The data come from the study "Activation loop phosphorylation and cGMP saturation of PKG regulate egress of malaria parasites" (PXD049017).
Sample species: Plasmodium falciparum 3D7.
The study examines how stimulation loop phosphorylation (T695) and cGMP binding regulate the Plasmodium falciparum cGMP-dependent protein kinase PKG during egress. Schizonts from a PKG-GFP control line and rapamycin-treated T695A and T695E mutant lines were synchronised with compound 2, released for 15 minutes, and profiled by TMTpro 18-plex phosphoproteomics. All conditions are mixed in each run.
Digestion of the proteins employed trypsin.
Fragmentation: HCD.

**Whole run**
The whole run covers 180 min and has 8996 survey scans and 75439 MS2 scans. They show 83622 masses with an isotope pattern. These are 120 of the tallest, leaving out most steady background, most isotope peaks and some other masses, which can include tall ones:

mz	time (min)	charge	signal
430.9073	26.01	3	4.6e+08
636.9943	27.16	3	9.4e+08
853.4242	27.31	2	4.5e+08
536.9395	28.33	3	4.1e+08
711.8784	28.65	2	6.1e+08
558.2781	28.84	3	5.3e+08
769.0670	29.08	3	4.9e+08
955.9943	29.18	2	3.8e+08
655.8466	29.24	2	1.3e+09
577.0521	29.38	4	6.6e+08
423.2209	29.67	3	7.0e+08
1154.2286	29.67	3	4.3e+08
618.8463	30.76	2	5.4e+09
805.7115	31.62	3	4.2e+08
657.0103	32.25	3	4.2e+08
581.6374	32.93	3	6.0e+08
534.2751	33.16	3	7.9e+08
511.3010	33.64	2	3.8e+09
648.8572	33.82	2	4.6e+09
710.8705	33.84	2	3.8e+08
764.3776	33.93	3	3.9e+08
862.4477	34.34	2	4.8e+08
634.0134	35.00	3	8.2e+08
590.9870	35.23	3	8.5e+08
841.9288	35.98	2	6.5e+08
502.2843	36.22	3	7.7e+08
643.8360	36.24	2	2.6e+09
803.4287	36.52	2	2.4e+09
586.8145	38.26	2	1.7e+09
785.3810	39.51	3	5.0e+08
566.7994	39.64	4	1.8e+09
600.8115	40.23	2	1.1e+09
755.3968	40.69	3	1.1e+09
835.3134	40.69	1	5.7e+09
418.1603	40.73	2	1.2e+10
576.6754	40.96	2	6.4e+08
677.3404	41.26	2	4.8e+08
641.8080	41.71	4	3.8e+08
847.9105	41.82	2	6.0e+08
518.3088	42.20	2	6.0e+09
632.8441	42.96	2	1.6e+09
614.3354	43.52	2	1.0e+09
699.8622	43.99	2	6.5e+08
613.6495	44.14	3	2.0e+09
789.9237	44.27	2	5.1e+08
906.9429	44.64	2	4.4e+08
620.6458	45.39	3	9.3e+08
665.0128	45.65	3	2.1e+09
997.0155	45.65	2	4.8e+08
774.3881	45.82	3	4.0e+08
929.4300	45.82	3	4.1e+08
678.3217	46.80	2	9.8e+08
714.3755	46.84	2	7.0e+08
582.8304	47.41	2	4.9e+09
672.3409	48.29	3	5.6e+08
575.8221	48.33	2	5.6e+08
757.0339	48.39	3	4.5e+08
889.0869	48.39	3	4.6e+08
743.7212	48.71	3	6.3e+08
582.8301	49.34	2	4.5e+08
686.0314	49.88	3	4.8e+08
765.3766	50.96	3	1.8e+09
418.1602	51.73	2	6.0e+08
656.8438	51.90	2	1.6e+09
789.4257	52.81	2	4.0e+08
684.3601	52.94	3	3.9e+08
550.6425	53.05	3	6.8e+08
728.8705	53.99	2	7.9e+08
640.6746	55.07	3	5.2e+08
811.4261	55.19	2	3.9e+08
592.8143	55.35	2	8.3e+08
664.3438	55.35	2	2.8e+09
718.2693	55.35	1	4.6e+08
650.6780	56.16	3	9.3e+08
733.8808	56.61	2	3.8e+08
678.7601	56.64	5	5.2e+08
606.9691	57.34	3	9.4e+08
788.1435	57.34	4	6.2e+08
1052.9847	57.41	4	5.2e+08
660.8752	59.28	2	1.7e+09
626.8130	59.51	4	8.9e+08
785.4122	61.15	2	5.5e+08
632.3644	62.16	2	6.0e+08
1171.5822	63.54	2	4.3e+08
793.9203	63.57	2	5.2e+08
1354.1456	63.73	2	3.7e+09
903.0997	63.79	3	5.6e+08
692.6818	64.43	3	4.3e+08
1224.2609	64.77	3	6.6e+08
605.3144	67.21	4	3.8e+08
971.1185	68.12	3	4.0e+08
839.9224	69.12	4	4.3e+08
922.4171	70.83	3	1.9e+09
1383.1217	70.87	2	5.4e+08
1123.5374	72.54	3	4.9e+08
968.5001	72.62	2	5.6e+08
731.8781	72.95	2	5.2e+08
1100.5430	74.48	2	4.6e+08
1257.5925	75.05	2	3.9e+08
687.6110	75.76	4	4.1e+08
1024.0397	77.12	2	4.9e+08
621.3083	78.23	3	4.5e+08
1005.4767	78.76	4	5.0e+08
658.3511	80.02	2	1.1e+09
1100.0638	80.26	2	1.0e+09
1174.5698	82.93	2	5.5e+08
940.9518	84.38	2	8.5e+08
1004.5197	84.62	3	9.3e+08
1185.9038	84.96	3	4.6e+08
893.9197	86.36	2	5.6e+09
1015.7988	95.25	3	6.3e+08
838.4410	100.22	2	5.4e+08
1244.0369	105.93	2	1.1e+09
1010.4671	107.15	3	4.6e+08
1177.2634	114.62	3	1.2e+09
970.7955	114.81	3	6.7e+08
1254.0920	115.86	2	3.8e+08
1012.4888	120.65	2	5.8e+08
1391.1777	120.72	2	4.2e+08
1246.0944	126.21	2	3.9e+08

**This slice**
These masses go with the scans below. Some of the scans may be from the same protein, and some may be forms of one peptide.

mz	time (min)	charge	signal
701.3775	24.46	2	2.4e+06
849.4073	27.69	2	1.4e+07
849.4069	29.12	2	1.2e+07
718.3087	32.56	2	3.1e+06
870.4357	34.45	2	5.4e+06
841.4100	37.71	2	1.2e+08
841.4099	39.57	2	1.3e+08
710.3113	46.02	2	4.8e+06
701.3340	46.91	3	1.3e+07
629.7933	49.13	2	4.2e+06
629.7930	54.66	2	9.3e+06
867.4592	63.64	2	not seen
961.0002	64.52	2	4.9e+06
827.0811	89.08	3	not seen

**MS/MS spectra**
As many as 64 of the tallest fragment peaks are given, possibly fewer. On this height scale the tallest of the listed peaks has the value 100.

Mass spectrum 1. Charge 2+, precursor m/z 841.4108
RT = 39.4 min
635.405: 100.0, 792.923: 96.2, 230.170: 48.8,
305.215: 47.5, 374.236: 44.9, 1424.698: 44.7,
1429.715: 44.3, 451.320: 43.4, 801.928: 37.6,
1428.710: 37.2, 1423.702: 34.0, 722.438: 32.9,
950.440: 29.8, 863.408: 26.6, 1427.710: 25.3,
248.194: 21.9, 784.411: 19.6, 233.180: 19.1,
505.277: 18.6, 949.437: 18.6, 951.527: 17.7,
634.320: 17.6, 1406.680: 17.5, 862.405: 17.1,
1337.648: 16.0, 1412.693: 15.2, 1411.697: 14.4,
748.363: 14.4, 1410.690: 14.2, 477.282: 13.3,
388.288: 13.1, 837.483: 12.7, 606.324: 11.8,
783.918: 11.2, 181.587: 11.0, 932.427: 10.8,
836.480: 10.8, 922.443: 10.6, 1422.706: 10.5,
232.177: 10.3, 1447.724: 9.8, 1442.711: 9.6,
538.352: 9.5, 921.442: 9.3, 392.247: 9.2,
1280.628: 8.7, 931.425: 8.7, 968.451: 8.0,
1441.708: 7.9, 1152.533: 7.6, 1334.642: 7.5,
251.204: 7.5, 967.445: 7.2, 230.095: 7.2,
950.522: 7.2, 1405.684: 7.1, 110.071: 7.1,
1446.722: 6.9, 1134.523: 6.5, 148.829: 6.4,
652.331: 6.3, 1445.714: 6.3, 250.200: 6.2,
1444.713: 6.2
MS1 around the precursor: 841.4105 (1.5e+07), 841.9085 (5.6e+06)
Assignments:
ion	m/z
y3	635.41
intact tag	305.22
y1	451.32
y4	722.44
b2-98	505.28
b6-98	949.44
b3-98	634.32
b5-98	862.41
b4-98	748.36
y5	836.48
y2	538.35
y6	950.52
Candidates:
#1 [TMTpro]-S[Phospho]MENNSPSK[TMTpro] - 0.99
Protein: Single-strand telomeric DNA-binding protein GBP2, putative (PF3D7_1006800, Q8IJX3)

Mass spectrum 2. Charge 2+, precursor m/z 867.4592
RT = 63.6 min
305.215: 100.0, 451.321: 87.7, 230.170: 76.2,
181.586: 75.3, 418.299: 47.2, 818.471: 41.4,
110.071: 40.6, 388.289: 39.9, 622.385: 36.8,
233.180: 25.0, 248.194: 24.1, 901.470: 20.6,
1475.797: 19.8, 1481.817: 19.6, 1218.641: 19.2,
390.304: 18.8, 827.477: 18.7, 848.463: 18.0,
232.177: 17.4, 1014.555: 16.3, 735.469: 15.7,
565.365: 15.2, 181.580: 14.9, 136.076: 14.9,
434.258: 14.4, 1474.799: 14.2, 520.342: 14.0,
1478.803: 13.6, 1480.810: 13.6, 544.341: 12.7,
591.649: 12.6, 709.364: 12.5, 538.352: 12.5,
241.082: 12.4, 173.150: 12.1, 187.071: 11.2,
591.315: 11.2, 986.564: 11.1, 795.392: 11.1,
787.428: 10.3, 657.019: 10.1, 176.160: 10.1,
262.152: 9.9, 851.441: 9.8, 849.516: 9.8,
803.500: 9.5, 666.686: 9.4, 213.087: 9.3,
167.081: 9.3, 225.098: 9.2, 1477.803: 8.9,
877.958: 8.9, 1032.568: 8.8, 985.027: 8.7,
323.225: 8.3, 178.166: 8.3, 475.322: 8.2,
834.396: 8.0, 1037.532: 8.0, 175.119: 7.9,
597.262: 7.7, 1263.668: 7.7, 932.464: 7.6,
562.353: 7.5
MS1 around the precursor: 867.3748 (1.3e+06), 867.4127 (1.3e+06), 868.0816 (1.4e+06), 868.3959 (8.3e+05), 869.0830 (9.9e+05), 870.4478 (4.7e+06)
Assignments:
ion	m/z
intact tag	305.22
y1	451.32
b1	418.30
precursor-98^2+	818.47
y3	622.39
b6-98	901.47
y9-98	1218.64
a1	390.30
b7-98	1014.56
y4	735.47
y2	565.37
b3-98	544.34
b5-98	787.43
y5	849.52
b2	475.32
Candidates:
#1 [TMTpro]-IGS[Phospho]NENIGNK[TMTpro] - 0.99
Protein: t-SNARE coiled-coil homology domain-containing protein (PF3D7_1427300, Q8ILJ1)

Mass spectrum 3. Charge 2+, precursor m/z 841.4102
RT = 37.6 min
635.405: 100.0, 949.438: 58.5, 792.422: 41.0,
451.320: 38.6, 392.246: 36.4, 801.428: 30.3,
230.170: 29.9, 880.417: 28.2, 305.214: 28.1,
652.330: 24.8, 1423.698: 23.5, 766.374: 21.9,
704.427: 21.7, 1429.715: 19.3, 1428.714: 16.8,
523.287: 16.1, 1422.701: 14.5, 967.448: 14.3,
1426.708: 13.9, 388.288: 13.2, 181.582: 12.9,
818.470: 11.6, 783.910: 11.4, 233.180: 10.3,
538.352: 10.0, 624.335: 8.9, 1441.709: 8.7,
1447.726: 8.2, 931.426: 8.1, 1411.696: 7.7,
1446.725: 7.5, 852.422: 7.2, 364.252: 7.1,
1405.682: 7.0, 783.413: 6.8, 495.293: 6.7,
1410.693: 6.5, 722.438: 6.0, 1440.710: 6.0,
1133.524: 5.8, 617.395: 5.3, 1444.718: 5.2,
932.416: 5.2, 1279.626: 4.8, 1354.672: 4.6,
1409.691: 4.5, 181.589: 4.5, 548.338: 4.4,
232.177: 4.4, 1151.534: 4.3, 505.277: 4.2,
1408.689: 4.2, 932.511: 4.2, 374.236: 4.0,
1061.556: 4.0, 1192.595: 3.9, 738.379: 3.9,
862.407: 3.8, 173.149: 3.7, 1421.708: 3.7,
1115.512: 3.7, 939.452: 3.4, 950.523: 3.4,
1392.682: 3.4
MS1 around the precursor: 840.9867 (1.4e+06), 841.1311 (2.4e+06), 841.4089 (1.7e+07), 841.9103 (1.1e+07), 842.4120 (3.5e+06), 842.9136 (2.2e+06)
Same precursor as scan 1, but 2 min earlier. A modification may sit on another residue here, which would move the fragments between the two sites. Recurring here: scan 1's y1, y2 and y3.
Assignments:
ion	m/z
y3	635.41
b6-98	949.44
precursor-98^2+	792.42
y1	451.32
b1	392.25
b5	880.42
intact tag	305.21
b3	652.33
b4	766.37
y4-98	704.43
b2	523.29
y5-98	818.47
y2	538.35
a3	624.34
a5	852.42
a1	364.25
a2	495.29
b8-98	1133.52
y3-18	617.40
b2-18	505.28
y6-98	932.51
y7-98	1061.56
y8-98	1192.60
a4	738.38
b5-18	862.41
Candidates:
#1 [TMTpro]-SMENNS[Phospho]PSK[TMTpro] - 0.99
Protein: Single-strand telomeric DNA-binding protein GBP2, putative (PF3D7_1006800, Q8IJX3)

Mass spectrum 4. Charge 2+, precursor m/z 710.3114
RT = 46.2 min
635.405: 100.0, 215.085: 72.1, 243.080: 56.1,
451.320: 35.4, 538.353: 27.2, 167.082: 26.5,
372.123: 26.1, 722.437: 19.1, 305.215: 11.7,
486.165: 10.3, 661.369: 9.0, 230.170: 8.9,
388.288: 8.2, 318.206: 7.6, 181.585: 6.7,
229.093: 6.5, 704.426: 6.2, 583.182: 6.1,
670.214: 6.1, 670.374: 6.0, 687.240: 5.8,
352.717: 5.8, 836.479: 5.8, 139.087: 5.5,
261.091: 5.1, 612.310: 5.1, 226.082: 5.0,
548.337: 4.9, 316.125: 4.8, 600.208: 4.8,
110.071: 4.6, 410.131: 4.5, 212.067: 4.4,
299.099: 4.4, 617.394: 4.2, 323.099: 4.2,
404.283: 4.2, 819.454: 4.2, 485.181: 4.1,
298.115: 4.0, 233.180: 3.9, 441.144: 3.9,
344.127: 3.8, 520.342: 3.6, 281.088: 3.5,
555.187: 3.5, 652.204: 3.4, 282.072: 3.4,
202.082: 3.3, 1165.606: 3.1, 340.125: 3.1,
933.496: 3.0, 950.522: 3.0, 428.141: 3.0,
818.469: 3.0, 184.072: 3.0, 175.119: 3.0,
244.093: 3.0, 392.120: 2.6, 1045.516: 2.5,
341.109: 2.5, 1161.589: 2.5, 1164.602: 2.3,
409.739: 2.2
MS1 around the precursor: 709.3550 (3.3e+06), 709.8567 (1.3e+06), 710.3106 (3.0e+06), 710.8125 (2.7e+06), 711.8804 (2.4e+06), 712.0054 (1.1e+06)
Compared with scan 3, the neutral mass is about 262.20 Da lighter. The peaks in common include scan 3's y1, y2 and y3.
Assignments:
ion	m/z
y3	635.41
b2-98	243.08
y1	451.32
y2	538.35
b3-98	372.12
y4	722.44
intact tag	305.22
b4-98	486.17
int(NN)	229.09
y4-18	704.43
b6-98	687.24
y4-18^2+	352.72
y5	836.48
int(ME)	261.09
int(EN-18)	226.08
int(NNS)	316.13
b5-98	600.21
y3-18	617.39
y5-17	819.45
int(NNS-18)	298.12
y2-18	520.34
int(NS)	202.08
y6-17	933.50
y6	950.52
y5-18	818.47
int(NS-18)	184.07
int(EN)	244.09
y5-18^2+	409.74
Candidates:
#1 [Acetyl]-S[Phospho]MENNSPSK[TMTpro] - 0.99
Protein: Single-strand telomeric DNA-binding protein GBP2, putative (PF3D7_1006800, Q8IJX3)

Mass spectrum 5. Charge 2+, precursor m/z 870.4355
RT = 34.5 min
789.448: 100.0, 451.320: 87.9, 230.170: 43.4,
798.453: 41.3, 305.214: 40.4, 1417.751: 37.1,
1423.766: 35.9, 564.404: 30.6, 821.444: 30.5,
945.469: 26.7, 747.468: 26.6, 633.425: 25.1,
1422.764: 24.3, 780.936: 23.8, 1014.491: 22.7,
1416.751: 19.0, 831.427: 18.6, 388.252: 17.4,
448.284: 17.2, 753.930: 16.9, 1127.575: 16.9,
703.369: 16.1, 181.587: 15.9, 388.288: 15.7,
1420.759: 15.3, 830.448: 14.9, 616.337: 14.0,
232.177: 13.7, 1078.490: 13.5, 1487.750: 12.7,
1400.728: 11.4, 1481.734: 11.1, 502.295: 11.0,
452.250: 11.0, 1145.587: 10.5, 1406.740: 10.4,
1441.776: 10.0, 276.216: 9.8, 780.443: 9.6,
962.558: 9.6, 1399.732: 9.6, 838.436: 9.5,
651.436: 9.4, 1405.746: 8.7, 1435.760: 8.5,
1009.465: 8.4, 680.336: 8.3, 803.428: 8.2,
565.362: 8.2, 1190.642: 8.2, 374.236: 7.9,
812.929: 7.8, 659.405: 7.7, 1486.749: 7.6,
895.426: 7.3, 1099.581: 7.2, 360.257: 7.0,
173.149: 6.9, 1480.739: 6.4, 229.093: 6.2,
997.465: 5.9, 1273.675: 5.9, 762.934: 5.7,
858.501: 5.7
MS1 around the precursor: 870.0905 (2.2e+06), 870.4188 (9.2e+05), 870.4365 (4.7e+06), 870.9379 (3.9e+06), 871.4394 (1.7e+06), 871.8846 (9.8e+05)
Assignments:
ion	m/z
y1	451.32
intact tag	305.21
y2	564.40
precursor-98^2+	821.44
b6-64	945.47
y4-98	747.47
y3-98	633.43
b5-64	831.43
b4-64	703.37
b3-64	616.34
b7-98	1078.49
b2-64	502.30
b1	452.25
y6-98	962.56
precursor-64^2+	838.44
b6	1009.47
b3	680.34
y8-98	1190.64
y4-98^2+	374.24
b5	895.43
Candidates:
#1 [TMTpro]-M[Oxidation]NNSQNS[Phospho]IK[TMTpro] - 0.99
Protein: t-SNARE coiled-coil homology domain-containing protein (PF3D7_1427300, Q8ILJ1)

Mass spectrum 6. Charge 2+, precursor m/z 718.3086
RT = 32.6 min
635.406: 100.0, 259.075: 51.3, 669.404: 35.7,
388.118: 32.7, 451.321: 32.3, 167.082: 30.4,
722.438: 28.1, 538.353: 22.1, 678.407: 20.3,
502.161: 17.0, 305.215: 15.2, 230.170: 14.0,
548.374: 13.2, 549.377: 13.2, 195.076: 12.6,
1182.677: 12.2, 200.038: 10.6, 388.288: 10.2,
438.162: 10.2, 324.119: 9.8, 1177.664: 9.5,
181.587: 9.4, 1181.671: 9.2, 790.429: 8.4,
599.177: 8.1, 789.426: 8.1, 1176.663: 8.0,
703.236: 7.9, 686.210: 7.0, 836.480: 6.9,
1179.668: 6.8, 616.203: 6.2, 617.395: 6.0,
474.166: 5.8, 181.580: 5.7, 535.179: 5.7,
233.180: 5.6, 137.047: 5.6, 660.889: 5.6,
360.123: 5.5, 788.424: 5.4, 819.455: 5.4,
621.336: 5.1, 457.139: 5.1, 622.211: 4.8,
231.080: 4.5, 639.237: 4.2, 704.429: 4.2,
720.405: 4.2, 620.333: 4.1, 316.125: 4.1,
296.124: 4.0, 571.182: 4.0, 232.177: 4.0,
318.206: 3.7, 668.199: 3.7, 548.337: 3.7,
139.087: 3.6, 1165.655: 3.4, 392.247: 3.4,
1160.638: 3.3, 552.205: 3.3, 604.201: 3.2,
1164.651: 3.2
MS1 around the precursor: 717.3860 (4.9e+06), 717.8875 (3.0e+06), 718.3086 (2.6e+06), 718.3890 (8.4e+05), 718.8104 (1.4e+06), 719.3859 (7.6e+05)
Against scan 4, the neutral mass is about 15.99 Da heavier. Recurring here: scan 4's y1, y2, y3, y4 and y5.
Assignments:
ion	m/z
y3	635.41
b2-98	259.08
b3-98	388.12
y1	451.32
y4	722.44
y2	538.35
b4-98	502.16
intact tag	305.22
b6-98	703.24
y5	836.48
b5-98	616.20
y3-18	617.40
y5-17	819.46
y4-18	704.43
int(NNS)	316.13
Candidates:
#1 [Acetyl]-S[Phospho]M[Oxidation]ENNSPSK[TMTpro] - 0.99
Protein: Single-strand telomeric DNA-binding protein GBP2, putative (PF3D7_1006800, Q8IJX3)

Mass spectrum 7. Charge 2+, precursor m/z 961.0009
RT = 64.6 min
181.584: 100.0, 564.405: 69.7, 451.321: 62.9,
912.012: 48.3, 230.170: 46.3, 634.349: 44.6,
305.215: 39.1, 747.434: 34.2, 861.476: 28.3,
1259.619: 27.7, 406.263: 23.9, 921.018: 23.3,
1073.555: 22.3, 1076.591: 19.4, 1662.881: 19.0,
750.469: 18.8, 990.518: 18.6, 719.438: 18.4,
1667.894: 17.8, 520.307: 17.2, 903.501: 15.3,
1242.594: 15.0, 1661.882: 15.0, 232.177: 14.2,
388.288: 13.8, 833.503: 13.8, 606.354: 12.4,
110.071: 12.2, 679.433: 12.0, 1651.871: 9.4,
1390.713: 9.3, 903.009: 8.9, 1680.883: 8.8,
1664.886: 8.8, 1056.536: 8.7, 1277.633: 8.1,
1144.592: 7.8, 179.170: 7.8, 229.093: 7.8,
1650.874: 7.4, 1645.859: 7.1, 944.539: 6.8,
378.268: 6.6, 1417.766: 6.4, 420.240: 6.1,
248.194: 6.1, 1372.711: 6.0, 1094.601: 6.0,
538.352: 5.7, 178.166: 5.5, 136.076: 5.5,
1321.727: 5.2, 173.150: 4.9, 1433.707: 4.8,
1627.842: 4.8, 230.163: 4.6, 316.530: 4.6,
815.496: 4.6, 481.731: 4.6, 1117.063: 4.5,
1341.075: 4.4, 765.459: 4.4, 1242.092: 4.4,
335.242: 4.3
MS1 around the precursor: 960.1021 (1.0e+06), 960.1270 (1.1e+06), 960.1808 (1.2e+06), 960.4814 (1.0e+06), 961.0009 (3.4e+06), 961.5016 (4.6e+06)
Assignments:
ion	m/z
y2	564.41
y1	451.32
precursor-98^2+	912.01
b3	634.35
intact tag	305.22
b4	747.43
b5	861.48
b9-98	1259.62
b1	406.26
b7-98	1073.56
y7-98	1076.59
y4	750.47
b6	990.52
a4	719.44
b2	520.31
y5-98	833.50
a3	606.35
y3	679.43
b8-98	1144.59
int(NN)	229.09
a1	378.27
y10-98	1417.77
b10-98	1372.71
Candidates:
#1 [TMTpro]-TNNLNET[Phospho]ADLK[TMTpro] - 0.99
Protein: t-SNARE coiled-coil homology domain-containing protein (PF3D7_1427300, Q8ILJ1)

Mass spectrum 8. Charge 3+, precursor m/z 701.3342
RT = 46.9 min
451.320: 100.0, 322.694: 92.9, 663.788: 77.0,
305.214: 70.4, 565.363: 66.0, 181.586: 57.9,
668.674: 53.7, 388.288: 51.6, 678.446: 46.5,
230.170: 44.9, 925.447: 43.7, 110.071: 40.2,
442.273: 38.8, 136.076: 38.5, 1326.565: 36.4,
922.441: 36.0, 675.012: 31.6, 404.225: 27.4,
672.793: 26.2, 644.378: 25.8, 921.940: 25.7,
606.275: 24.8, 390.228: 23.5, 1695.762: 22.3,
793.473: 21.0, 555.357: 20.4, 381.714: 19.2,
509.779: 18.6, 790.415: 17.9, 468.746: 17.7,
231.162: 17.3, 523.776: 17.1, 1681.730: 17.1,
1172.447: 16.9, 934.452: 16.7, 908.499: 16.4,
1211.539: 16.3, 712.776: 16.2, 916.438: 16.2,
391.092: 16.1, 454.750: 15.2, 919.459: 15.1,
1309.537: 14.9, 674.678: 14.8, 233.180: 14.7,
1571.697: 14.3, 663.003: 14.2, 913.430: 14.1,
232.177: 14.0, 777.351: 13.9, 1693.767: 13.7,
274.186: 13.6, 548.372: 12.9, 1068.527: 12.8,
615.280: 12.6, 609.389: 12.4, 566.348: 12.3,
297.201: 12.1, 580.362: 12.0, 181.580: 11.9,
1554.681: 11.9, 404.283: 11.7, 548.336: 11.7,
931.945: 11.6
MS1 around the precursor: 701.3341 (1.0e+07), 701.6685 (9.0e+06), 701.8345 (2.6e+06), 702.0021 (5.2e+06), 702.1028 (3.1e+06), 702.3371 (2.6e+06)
Assignments:
ion	m/z
y1	451.32
b3-98^2+	322.69
b8-98^2+	663.79
intact tag	305.21
y2	565.36
precursor-98^3+	668.67
y3	678.45
immonium Y	136.08
b8-98	1326.57
b4-98^2+	404.23
b3-98	644.38
b7-98^2+	606.28
y4	793.47
b5-98^2+	468.75
b1^2+	231.16
y5	908.50
b7-98	1211.54
b8^2+	712.78
int(C[Carbamidomethyl]DD)	391.09
y5^2+	454.75
b10-98^2+	777.35
y6	1068.53
y2-17	548.34
Candidates:
#1 [TMTpro]-RNS[Phospho]YEC[Carbamidomethyl]DDLNK[TMTpro] - 0.99
Protein: t-SNARE coiled-coil homology domain-containing protein (PF3D7_1427300, Q8ILJ1)

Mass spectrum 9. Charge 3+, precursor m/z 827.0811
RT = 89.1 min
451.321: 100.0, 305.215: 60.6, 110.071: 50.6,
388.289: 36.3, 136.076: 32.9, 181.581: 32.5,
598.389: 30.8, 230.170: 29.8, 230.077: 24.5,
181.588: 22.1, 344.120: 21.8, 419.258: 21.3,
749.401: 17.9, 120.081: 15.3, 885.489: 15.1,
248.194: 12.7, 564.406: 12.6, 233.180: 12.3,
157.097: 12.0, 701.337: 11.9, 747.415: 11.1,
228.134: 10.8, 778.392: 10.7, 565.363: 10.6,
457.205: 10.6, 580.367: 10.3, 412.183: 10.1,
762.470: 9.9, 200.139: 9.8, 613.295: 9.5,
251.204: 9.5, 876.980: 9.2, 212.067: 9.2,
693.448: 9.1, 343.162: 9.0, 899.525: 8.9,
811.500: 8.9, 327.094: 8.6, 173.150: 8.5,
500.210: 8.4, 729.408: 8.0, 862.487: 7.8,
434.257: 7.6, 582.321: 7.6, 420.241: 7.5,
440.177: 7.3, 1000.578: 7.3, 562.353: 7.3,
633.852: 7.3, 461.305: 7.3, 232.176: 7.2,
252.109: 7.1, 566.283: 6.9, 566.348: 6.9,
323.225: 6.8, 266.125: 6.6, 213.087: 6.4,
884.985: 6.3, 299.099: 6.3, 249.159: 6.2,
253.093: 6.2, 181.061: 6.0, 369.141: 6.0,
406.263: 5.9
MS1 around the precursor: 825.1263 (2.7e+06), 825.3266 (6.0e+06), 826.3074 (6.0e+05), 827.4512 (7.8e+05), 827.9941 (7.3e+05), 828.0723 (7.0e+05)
Assignments: no ion series assigned
Candidates: not identified

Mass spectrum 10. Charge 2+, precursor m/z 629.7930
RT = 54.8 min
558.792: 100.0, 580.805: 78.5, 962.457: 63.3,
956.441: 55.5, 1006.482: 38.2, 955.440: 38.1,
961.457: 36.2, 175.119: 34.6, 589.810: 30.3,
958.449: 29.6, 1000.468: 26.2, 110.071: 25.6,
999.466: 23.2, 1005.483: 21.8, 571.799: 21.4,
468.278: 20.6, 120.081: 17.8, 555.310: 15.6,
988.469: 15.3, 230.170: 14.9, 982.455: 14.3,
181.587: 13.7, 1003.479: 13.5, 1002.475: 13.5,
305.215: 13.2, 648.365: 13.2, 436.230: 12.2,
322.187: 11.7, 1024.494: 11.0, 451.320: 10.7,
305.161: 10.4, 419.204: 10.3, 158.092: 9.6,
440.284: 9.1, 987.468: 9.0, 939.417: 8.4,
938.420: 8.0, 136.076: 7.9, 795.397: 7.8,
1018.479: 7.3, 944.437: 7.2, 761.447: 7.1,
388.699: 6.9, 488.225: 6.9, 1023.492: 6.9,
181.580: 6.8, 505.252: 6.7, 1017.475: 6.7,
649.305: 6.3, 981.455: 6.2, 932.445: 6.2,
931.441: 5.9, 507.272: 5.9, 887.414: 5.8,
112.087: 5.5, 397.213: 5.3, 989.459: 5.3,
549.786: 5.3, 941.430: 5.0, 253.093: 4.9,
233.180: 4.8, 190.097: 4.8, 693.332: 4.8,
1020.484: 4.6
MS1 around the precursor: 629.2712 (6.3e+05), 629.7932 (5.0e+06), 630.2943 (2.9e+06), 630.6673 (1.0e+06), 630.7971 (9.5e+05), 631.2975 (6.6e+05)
Assignments:
ion	m/z
precursor-98^2+	580.81
y1	175.12
b1	468.28
immonium F	120.08
b2	555.31
intact tag	305.22
y3	436.23
y2	322.19
y2-17	305.16
y3-17	419.20
y1-17	158.09
a1	440.28
immonium Y	136.08
y4-98	505.25
immonium R-17	112.09
y6-98	693.33
Candidates:
#1 [TMTpro]-YSTS[Phospho]NFR - 0.95
Protein: t-SNARE coiled-coil homology domain-containing protein (PF3D7_1427300, Q8ILJ1)

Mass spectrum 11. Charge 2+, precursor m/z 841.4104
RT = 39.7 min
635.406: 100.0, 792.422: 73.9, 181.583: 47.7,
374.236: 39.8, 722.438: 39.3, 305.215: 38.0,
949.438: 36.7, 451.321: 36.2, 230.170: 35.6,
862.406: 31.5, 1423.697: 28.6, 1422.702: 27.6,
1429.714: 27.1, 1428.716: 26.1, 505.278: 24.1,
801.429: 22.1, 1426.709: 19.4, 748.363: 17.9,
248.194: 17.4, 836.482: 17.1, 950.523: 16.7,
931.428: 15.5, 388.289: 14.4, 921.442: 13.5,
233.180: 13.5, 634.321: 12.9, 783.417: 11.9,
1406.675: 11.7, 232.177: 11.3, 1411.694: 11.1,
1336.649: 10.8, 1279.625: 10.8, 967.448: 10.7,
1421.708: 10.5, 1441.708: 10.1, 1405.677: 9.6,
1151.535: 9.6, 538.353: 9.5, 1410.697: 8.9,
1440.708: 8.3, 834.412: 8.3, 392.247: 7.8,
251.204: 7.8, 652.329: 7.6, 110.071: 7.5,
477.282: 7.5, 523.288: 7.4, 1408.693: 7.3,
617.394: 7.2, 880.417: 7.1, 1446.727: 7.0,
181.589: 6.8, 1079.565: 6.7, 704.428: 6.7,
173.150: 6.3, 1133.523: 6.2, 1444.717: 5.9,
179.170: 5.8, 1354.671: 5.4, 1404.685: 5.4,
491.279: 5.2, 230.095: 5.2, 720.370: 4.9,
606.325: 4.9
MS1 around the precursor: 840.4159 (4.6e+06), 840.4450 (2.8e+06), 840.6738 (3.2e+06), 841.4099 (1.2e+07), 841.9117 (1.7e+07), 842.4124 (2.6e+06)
Same precursor as scan 3, but 2 min later. A modification may sit on another residue here, which would move the fragments between the two sites. Recurring here: scan 3's y1, y2 and y3.
Assignments:
ion	m/z
y3	635.41
precursor-98^2+	792.42
y4	722.44
intact tag	305.22
b6-98	949.44
y1	451.32
b5-98	862.41
b2-98	505.28
b4-98	748.36
y5	836.48
y6	950.52
b3-98	634.32
y2	538.35
y3-18	617.39
y7	1079.57
y4-18	704.43
b8-98	1133.52
Candidates:
#1 [TMTpro]-S[Phospho]MENNSPSK[TMTpro] - 0.99
Protein: Single-strand telomeric DNA-binding protein GBP2, putative (PF3D7_1006800, Q8IJX3)

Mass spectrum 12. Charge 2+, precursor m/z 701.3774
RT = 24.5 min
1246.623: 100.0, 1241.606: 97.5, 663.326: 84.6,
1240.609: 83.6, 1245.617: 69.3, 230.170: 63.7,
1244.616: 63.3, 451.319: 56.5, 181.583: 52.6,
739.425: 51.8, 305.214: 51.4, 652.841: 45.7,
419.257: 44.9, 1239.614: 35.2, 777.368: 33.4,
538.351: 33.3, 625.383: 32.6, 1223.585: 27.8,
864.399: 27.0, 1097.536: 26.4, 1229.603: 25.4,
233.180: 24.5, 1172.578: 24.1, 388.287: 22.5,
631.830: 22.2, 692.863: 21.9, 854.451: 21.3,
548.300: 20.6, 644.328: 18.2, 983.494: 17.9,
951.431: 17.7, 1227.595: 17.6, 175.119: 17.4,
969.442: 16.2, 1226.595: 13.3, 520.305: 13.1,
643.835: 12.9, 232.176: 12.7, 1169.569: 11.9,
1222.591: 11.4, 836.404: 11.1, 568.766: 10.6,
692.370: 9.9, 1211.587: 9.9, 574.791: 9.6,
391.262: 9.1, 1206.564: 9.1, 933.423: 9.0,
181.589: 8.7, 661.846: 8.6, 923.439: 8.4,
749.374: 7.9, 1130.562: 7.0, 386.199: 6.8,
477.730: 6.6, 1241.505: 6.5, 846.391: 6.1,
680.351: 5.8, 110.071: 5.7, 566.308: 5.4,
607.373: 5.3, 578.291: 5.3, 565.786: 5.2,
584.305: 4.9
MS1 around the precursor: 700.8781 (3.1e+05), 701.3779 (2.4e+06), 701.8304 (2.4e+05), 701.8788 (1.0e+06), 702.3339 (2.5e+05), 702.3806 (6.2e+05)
Assignments:
ion	m/z
b3	663.33
y1	451.32
y4	739.43
intact tag	305.21
b1	419.26
b4	777.37
y2	538.35
y3	625.38
b5	864.40
precursor-17^2+	692.86
y5	854.45
b2	548.30
y6	983.49
b6	951.43
a2	520.31
a5	836.40
precursor-18^2+	692.37
a1	391.26
b6-18	933.42
a6	923.44
a4	749.37
b5-18	846.39
y3-18	607.37
Candidates:
#1 [TMTpro]-NEDNSSK[TMTpro] - 0.99
Protein: Single-strand telomeric DNA-binding protein GBP2, putative (PF3D7_1006800, Q8IJX3)

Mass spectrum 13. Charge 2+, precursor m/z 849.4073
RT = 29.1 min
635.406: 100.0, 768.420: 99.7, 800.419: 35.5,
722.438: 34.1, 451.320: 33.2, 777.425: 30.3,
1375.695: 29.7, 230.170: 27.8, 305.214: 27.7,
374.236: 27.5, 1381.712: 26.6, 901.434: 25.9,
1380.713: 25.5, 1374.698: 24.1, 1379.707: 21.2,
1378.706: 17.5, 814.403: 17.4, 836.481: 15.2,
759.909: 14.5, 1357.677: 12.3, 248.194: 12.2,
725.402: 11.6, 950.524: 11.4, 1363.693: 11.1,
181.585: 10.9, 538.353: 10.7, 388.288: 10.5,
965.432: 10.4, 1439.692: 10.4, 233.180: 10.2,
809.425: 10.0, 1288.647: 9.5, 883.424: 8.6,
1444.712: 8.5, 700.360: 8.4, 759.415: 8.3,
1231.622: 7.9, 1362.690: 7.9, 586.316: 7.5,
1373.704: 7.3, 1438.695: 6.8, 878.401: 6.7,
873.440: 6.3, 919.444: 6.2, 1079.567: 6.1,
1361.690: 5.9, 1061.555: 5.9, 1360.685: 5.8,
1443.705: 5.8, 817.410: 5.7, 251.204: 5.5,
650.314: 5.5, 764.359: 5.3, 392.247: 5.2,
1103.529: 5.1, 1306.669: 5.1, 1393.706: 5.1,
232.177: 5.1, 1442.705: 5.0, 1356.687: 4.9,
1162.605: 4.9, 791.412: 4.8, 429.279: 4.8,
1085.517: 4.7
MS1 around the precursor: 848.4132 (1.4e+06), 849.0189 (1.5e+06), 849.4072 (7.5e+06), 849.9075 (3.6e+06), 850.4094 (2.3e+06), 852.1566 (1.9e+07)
Against scan 1, this peptide measures about 15.99 Da heavier. Shared peaks include that scan's y1, y2, y3, y4, y5 and y6.
Assignments:
ion	m/z
y3	635.41
precursor-98^2+	800.42
y4	722.44
y1	451.32
intact tag	305.21
y5	836.48
y6	950.52
y2	538.35
b6-98	965.43
b5-98	878.40
y7	1079.57
y7-18	1061.56
precursor-64^2+	817.41
b3-98	650.31
b4-98	764.36
y8-64	1162.61
Candidates:
#1 [TMTpro]-S[Phospho]M[Oxidation]ENNSPSK[TMTpro] - 0.99
Protein: Single-strand telomeric DNA-binding protein GBP2, putative (PF3D7_1006800, Q8IJX3)

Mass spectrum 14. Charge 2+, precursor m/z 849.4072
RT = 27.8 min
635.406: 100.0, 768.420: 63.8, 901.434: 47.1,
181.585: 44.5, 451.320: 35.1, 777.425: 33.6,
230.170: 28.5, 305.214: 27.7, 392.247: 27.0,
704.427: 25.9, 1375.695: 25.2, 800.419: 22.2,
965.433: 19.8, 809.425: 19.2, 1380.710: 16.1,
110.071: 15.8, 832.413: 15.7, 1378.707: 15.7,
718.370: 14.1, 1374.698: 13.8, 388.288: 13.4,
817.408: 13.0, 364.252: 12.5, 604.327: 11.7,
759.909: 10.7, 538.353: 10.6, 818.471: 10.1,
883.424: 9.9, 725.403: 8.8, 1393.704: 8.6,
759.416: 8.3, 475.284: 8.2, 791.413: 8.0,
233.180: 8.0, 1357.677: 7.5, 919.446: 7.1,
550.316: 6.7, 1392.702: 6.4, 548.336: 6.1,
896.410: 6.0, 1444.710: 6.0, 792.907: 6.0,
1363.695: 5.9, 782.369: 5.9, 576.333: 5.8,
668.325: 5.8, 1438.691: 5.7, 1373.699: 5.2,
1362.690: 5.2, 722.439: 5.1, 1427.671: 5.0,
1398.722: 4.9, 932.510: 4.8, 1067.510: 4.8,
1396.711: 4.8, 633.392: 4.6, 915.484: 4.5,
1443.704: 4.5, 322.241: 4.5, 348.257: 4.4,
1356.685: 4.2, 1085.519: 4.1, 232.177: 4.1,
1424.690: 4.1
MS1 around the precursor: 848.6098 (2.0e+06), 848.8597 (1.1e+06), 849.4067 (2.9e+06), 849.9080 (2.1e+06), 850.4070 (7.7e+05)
Same precursor as scan 13. A modification may sit on another residue here, which would move the fragments between the two sites. Shared peaks include that scan's y1, y2 and y3.
Assignments:
ion	m/z
y3	635.41
y1	451.32
intact tag	305.21
b1	392.25
y4-98	704.43
precursor-98^2+	800.42
b6-98	965.43
b5-64	832.41
b4-64	718.37
precursor-64^2+	817.41
a1	364.25
b3-64	604.33
y2	538.35
y5-98	818.47
b2-64	475.28
b5	896.41
b4	782.37
b3	668.33
y6-98	932.51
Candidates:
#1 [TMTpro]-SM[Oxidation]ENNS[Phospho]PSK[TMTpro] - 0.99
Protein: Single-strand telomeric DNA-binding protein GBP2, putative (PF3D7_1006800, Q8IJX3)

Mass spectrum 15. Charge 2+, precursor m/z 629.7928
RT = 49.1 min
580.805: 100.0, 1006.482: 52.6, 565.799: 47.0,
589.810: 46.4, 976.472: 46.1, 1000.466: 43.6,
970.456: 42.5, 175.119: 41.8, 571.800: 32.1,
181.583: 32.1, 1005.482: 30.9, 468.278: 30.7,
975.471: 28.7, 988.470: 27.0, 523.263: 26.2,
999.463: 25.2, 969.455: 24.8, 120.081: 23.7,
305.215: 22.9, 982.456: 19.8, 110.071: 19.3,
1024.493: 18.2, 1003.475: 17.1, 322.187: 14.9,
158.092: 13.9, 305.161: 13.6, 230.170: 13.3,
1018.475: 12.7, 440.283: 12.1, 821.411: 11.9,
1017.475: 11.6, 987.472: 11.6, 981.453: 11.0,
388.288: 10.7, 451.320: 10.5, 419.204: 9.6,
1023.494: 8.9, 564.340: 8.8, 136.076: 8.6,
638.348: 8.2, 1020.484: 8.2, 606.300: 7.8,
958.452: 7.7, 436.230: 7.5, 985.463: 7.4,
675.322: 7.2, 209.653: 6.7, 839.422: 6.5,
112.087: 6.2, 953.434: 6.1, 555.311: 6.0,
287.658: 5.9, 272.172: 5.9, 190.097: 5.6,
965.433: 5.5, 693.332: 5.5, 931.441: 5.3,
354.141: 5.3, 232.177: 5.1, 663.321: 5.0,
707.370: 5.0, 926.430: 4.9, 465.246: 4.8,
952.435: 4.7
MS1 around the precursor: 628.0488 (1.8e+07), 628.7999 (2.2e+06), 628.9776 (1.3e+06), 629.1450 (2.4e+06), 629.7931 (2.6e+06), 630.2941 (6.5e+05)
Same precursor as scan 10, but 6 min earlier. A modification may sit on another residue here, which would move the fragments between the two sites. The peaks in common include scan 10's b1, b2, y1, y2 and y3.
Assignments:
ion	m/z
precursor-98^2+	580.81
y1	175.12
b1	468.28
y4	523.26
immonium F	120.08
intact tag	305.22
y2	322.19
y1-17	158.09
y2-17	305.16
a1	440.28
y3-17	419.20
immonium Y	136.08
b3-98	638.35
y5-98	606.30
y3	436.23
b5-98	839.42
immonium R-17	112.09
b2	555.31
y6-98	693.33
Candidates:
#1 [TMTpro]-YST[Phospho]SNFR - 0.95
Protein: t-SNARE coiled-coil homology domain-containing protein (PF3D7_1427300, Q8ILJ1)

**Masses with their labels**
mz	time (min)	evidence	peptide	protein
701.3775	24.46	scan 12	[TMTpro]-NEDNSSK[TMTpro]	Single-strand telomeric DNA-binding protein GBP2, putative (Q8IJX3)
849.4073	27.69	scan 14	[TMTpro]-SM[Oxidation]ENNS[Phospho]PSK[TMTpro]	Single-strand telomeric DNA-binding protein GBP2, putative (Q8IJX3)
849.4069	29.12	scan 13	[TMTpro]-S[Phospho]M[Oxidation]ENNSPSK[TMTpro]	Single-strand telomeric DNA-binding protein GBP2, putative (Q8IJX3)
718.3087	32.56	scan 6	[Acetyl]-S[Phospho]M[Oxidation]ENNSPSK[TMTpro]	Single-strand telomeric DNA-binding protein GBP2, putative (Q8IJX3)
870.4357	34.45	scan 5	[TMTpro]-M[Oxidation]NNSQNS[Phospho]IK[TMTpro]	t-SNARE coiled-coil homology domain-containing protein (Q8ILJ1)
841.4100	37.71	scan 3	[TMTpro]-SMENNS[Phospho]PSK[TMTpro]	Single-strand telomeric DNA-binding protein GBP2, putative (Q8IJX3)
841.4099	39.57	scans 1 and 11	[TMTpro]-S[Phospho]MENNSPSK[TMTpro]	Single-strand telomeric DNA-binding protein GBP2, putative (Q8IJX3)
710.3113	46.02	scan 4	[Acetyl]-S[Phospho]MENNSPSK[TMTpro]	Single-strand telomeric DNA-binding protein GBP2, putative (Q8IJX3)
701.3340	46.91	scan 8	[TMTpro]-RNS[Phospho]YEC[Carbamidomethyl]DDLNK[TMTpro]	t-SNARE coiled-coil homology domain-containing protein (Q8ILJ1)
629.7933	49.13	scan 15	[TMTpro]-YST[Phospho]SNFR	t-SNARE coiled-coil homology domain-containing protein (Q8ILJ1)
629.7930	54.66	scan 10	[TMTpro]-YSTS[Phospho]NFR	t-SNARE coiled-coil homology domain-containing protein (Q8ILJ1)
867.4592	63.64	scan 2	[TMTpro]-IGS[Phospho]NENIGNK[TMTpro]	t-SNARE coiled-coil homology domain-containing protein (Q8ILJ1)
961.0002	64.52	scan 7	[TMTpro]-TNNLNET[Phospho]ADLK[TMTpro]	t-SNARE coiled-coil homology domain-containing protein (Q8ILJ1)
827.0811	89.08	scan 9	unlabelled	-

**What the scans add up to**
- Scans 1, 3, 4, 6, 11, 12, 13 and 14: 2 peptides of Single-strand telomeric DNA-binding protein GBP2, putative (PF3D7_1006800, Q8IJX3). These scans cover residues 2-10 and 201-207 of its 246 residues.
- Scans 2, 5, 7, 8, 10 and 15: 5 peptides of t-SNARE coiled-coil homology domain-containing protein (PF3D7_1427300, Q8ILJ1). These scans cover residues 299-307, 310-316, 875-885, 1016-1026 and 1061-1070 of its 1477 residues.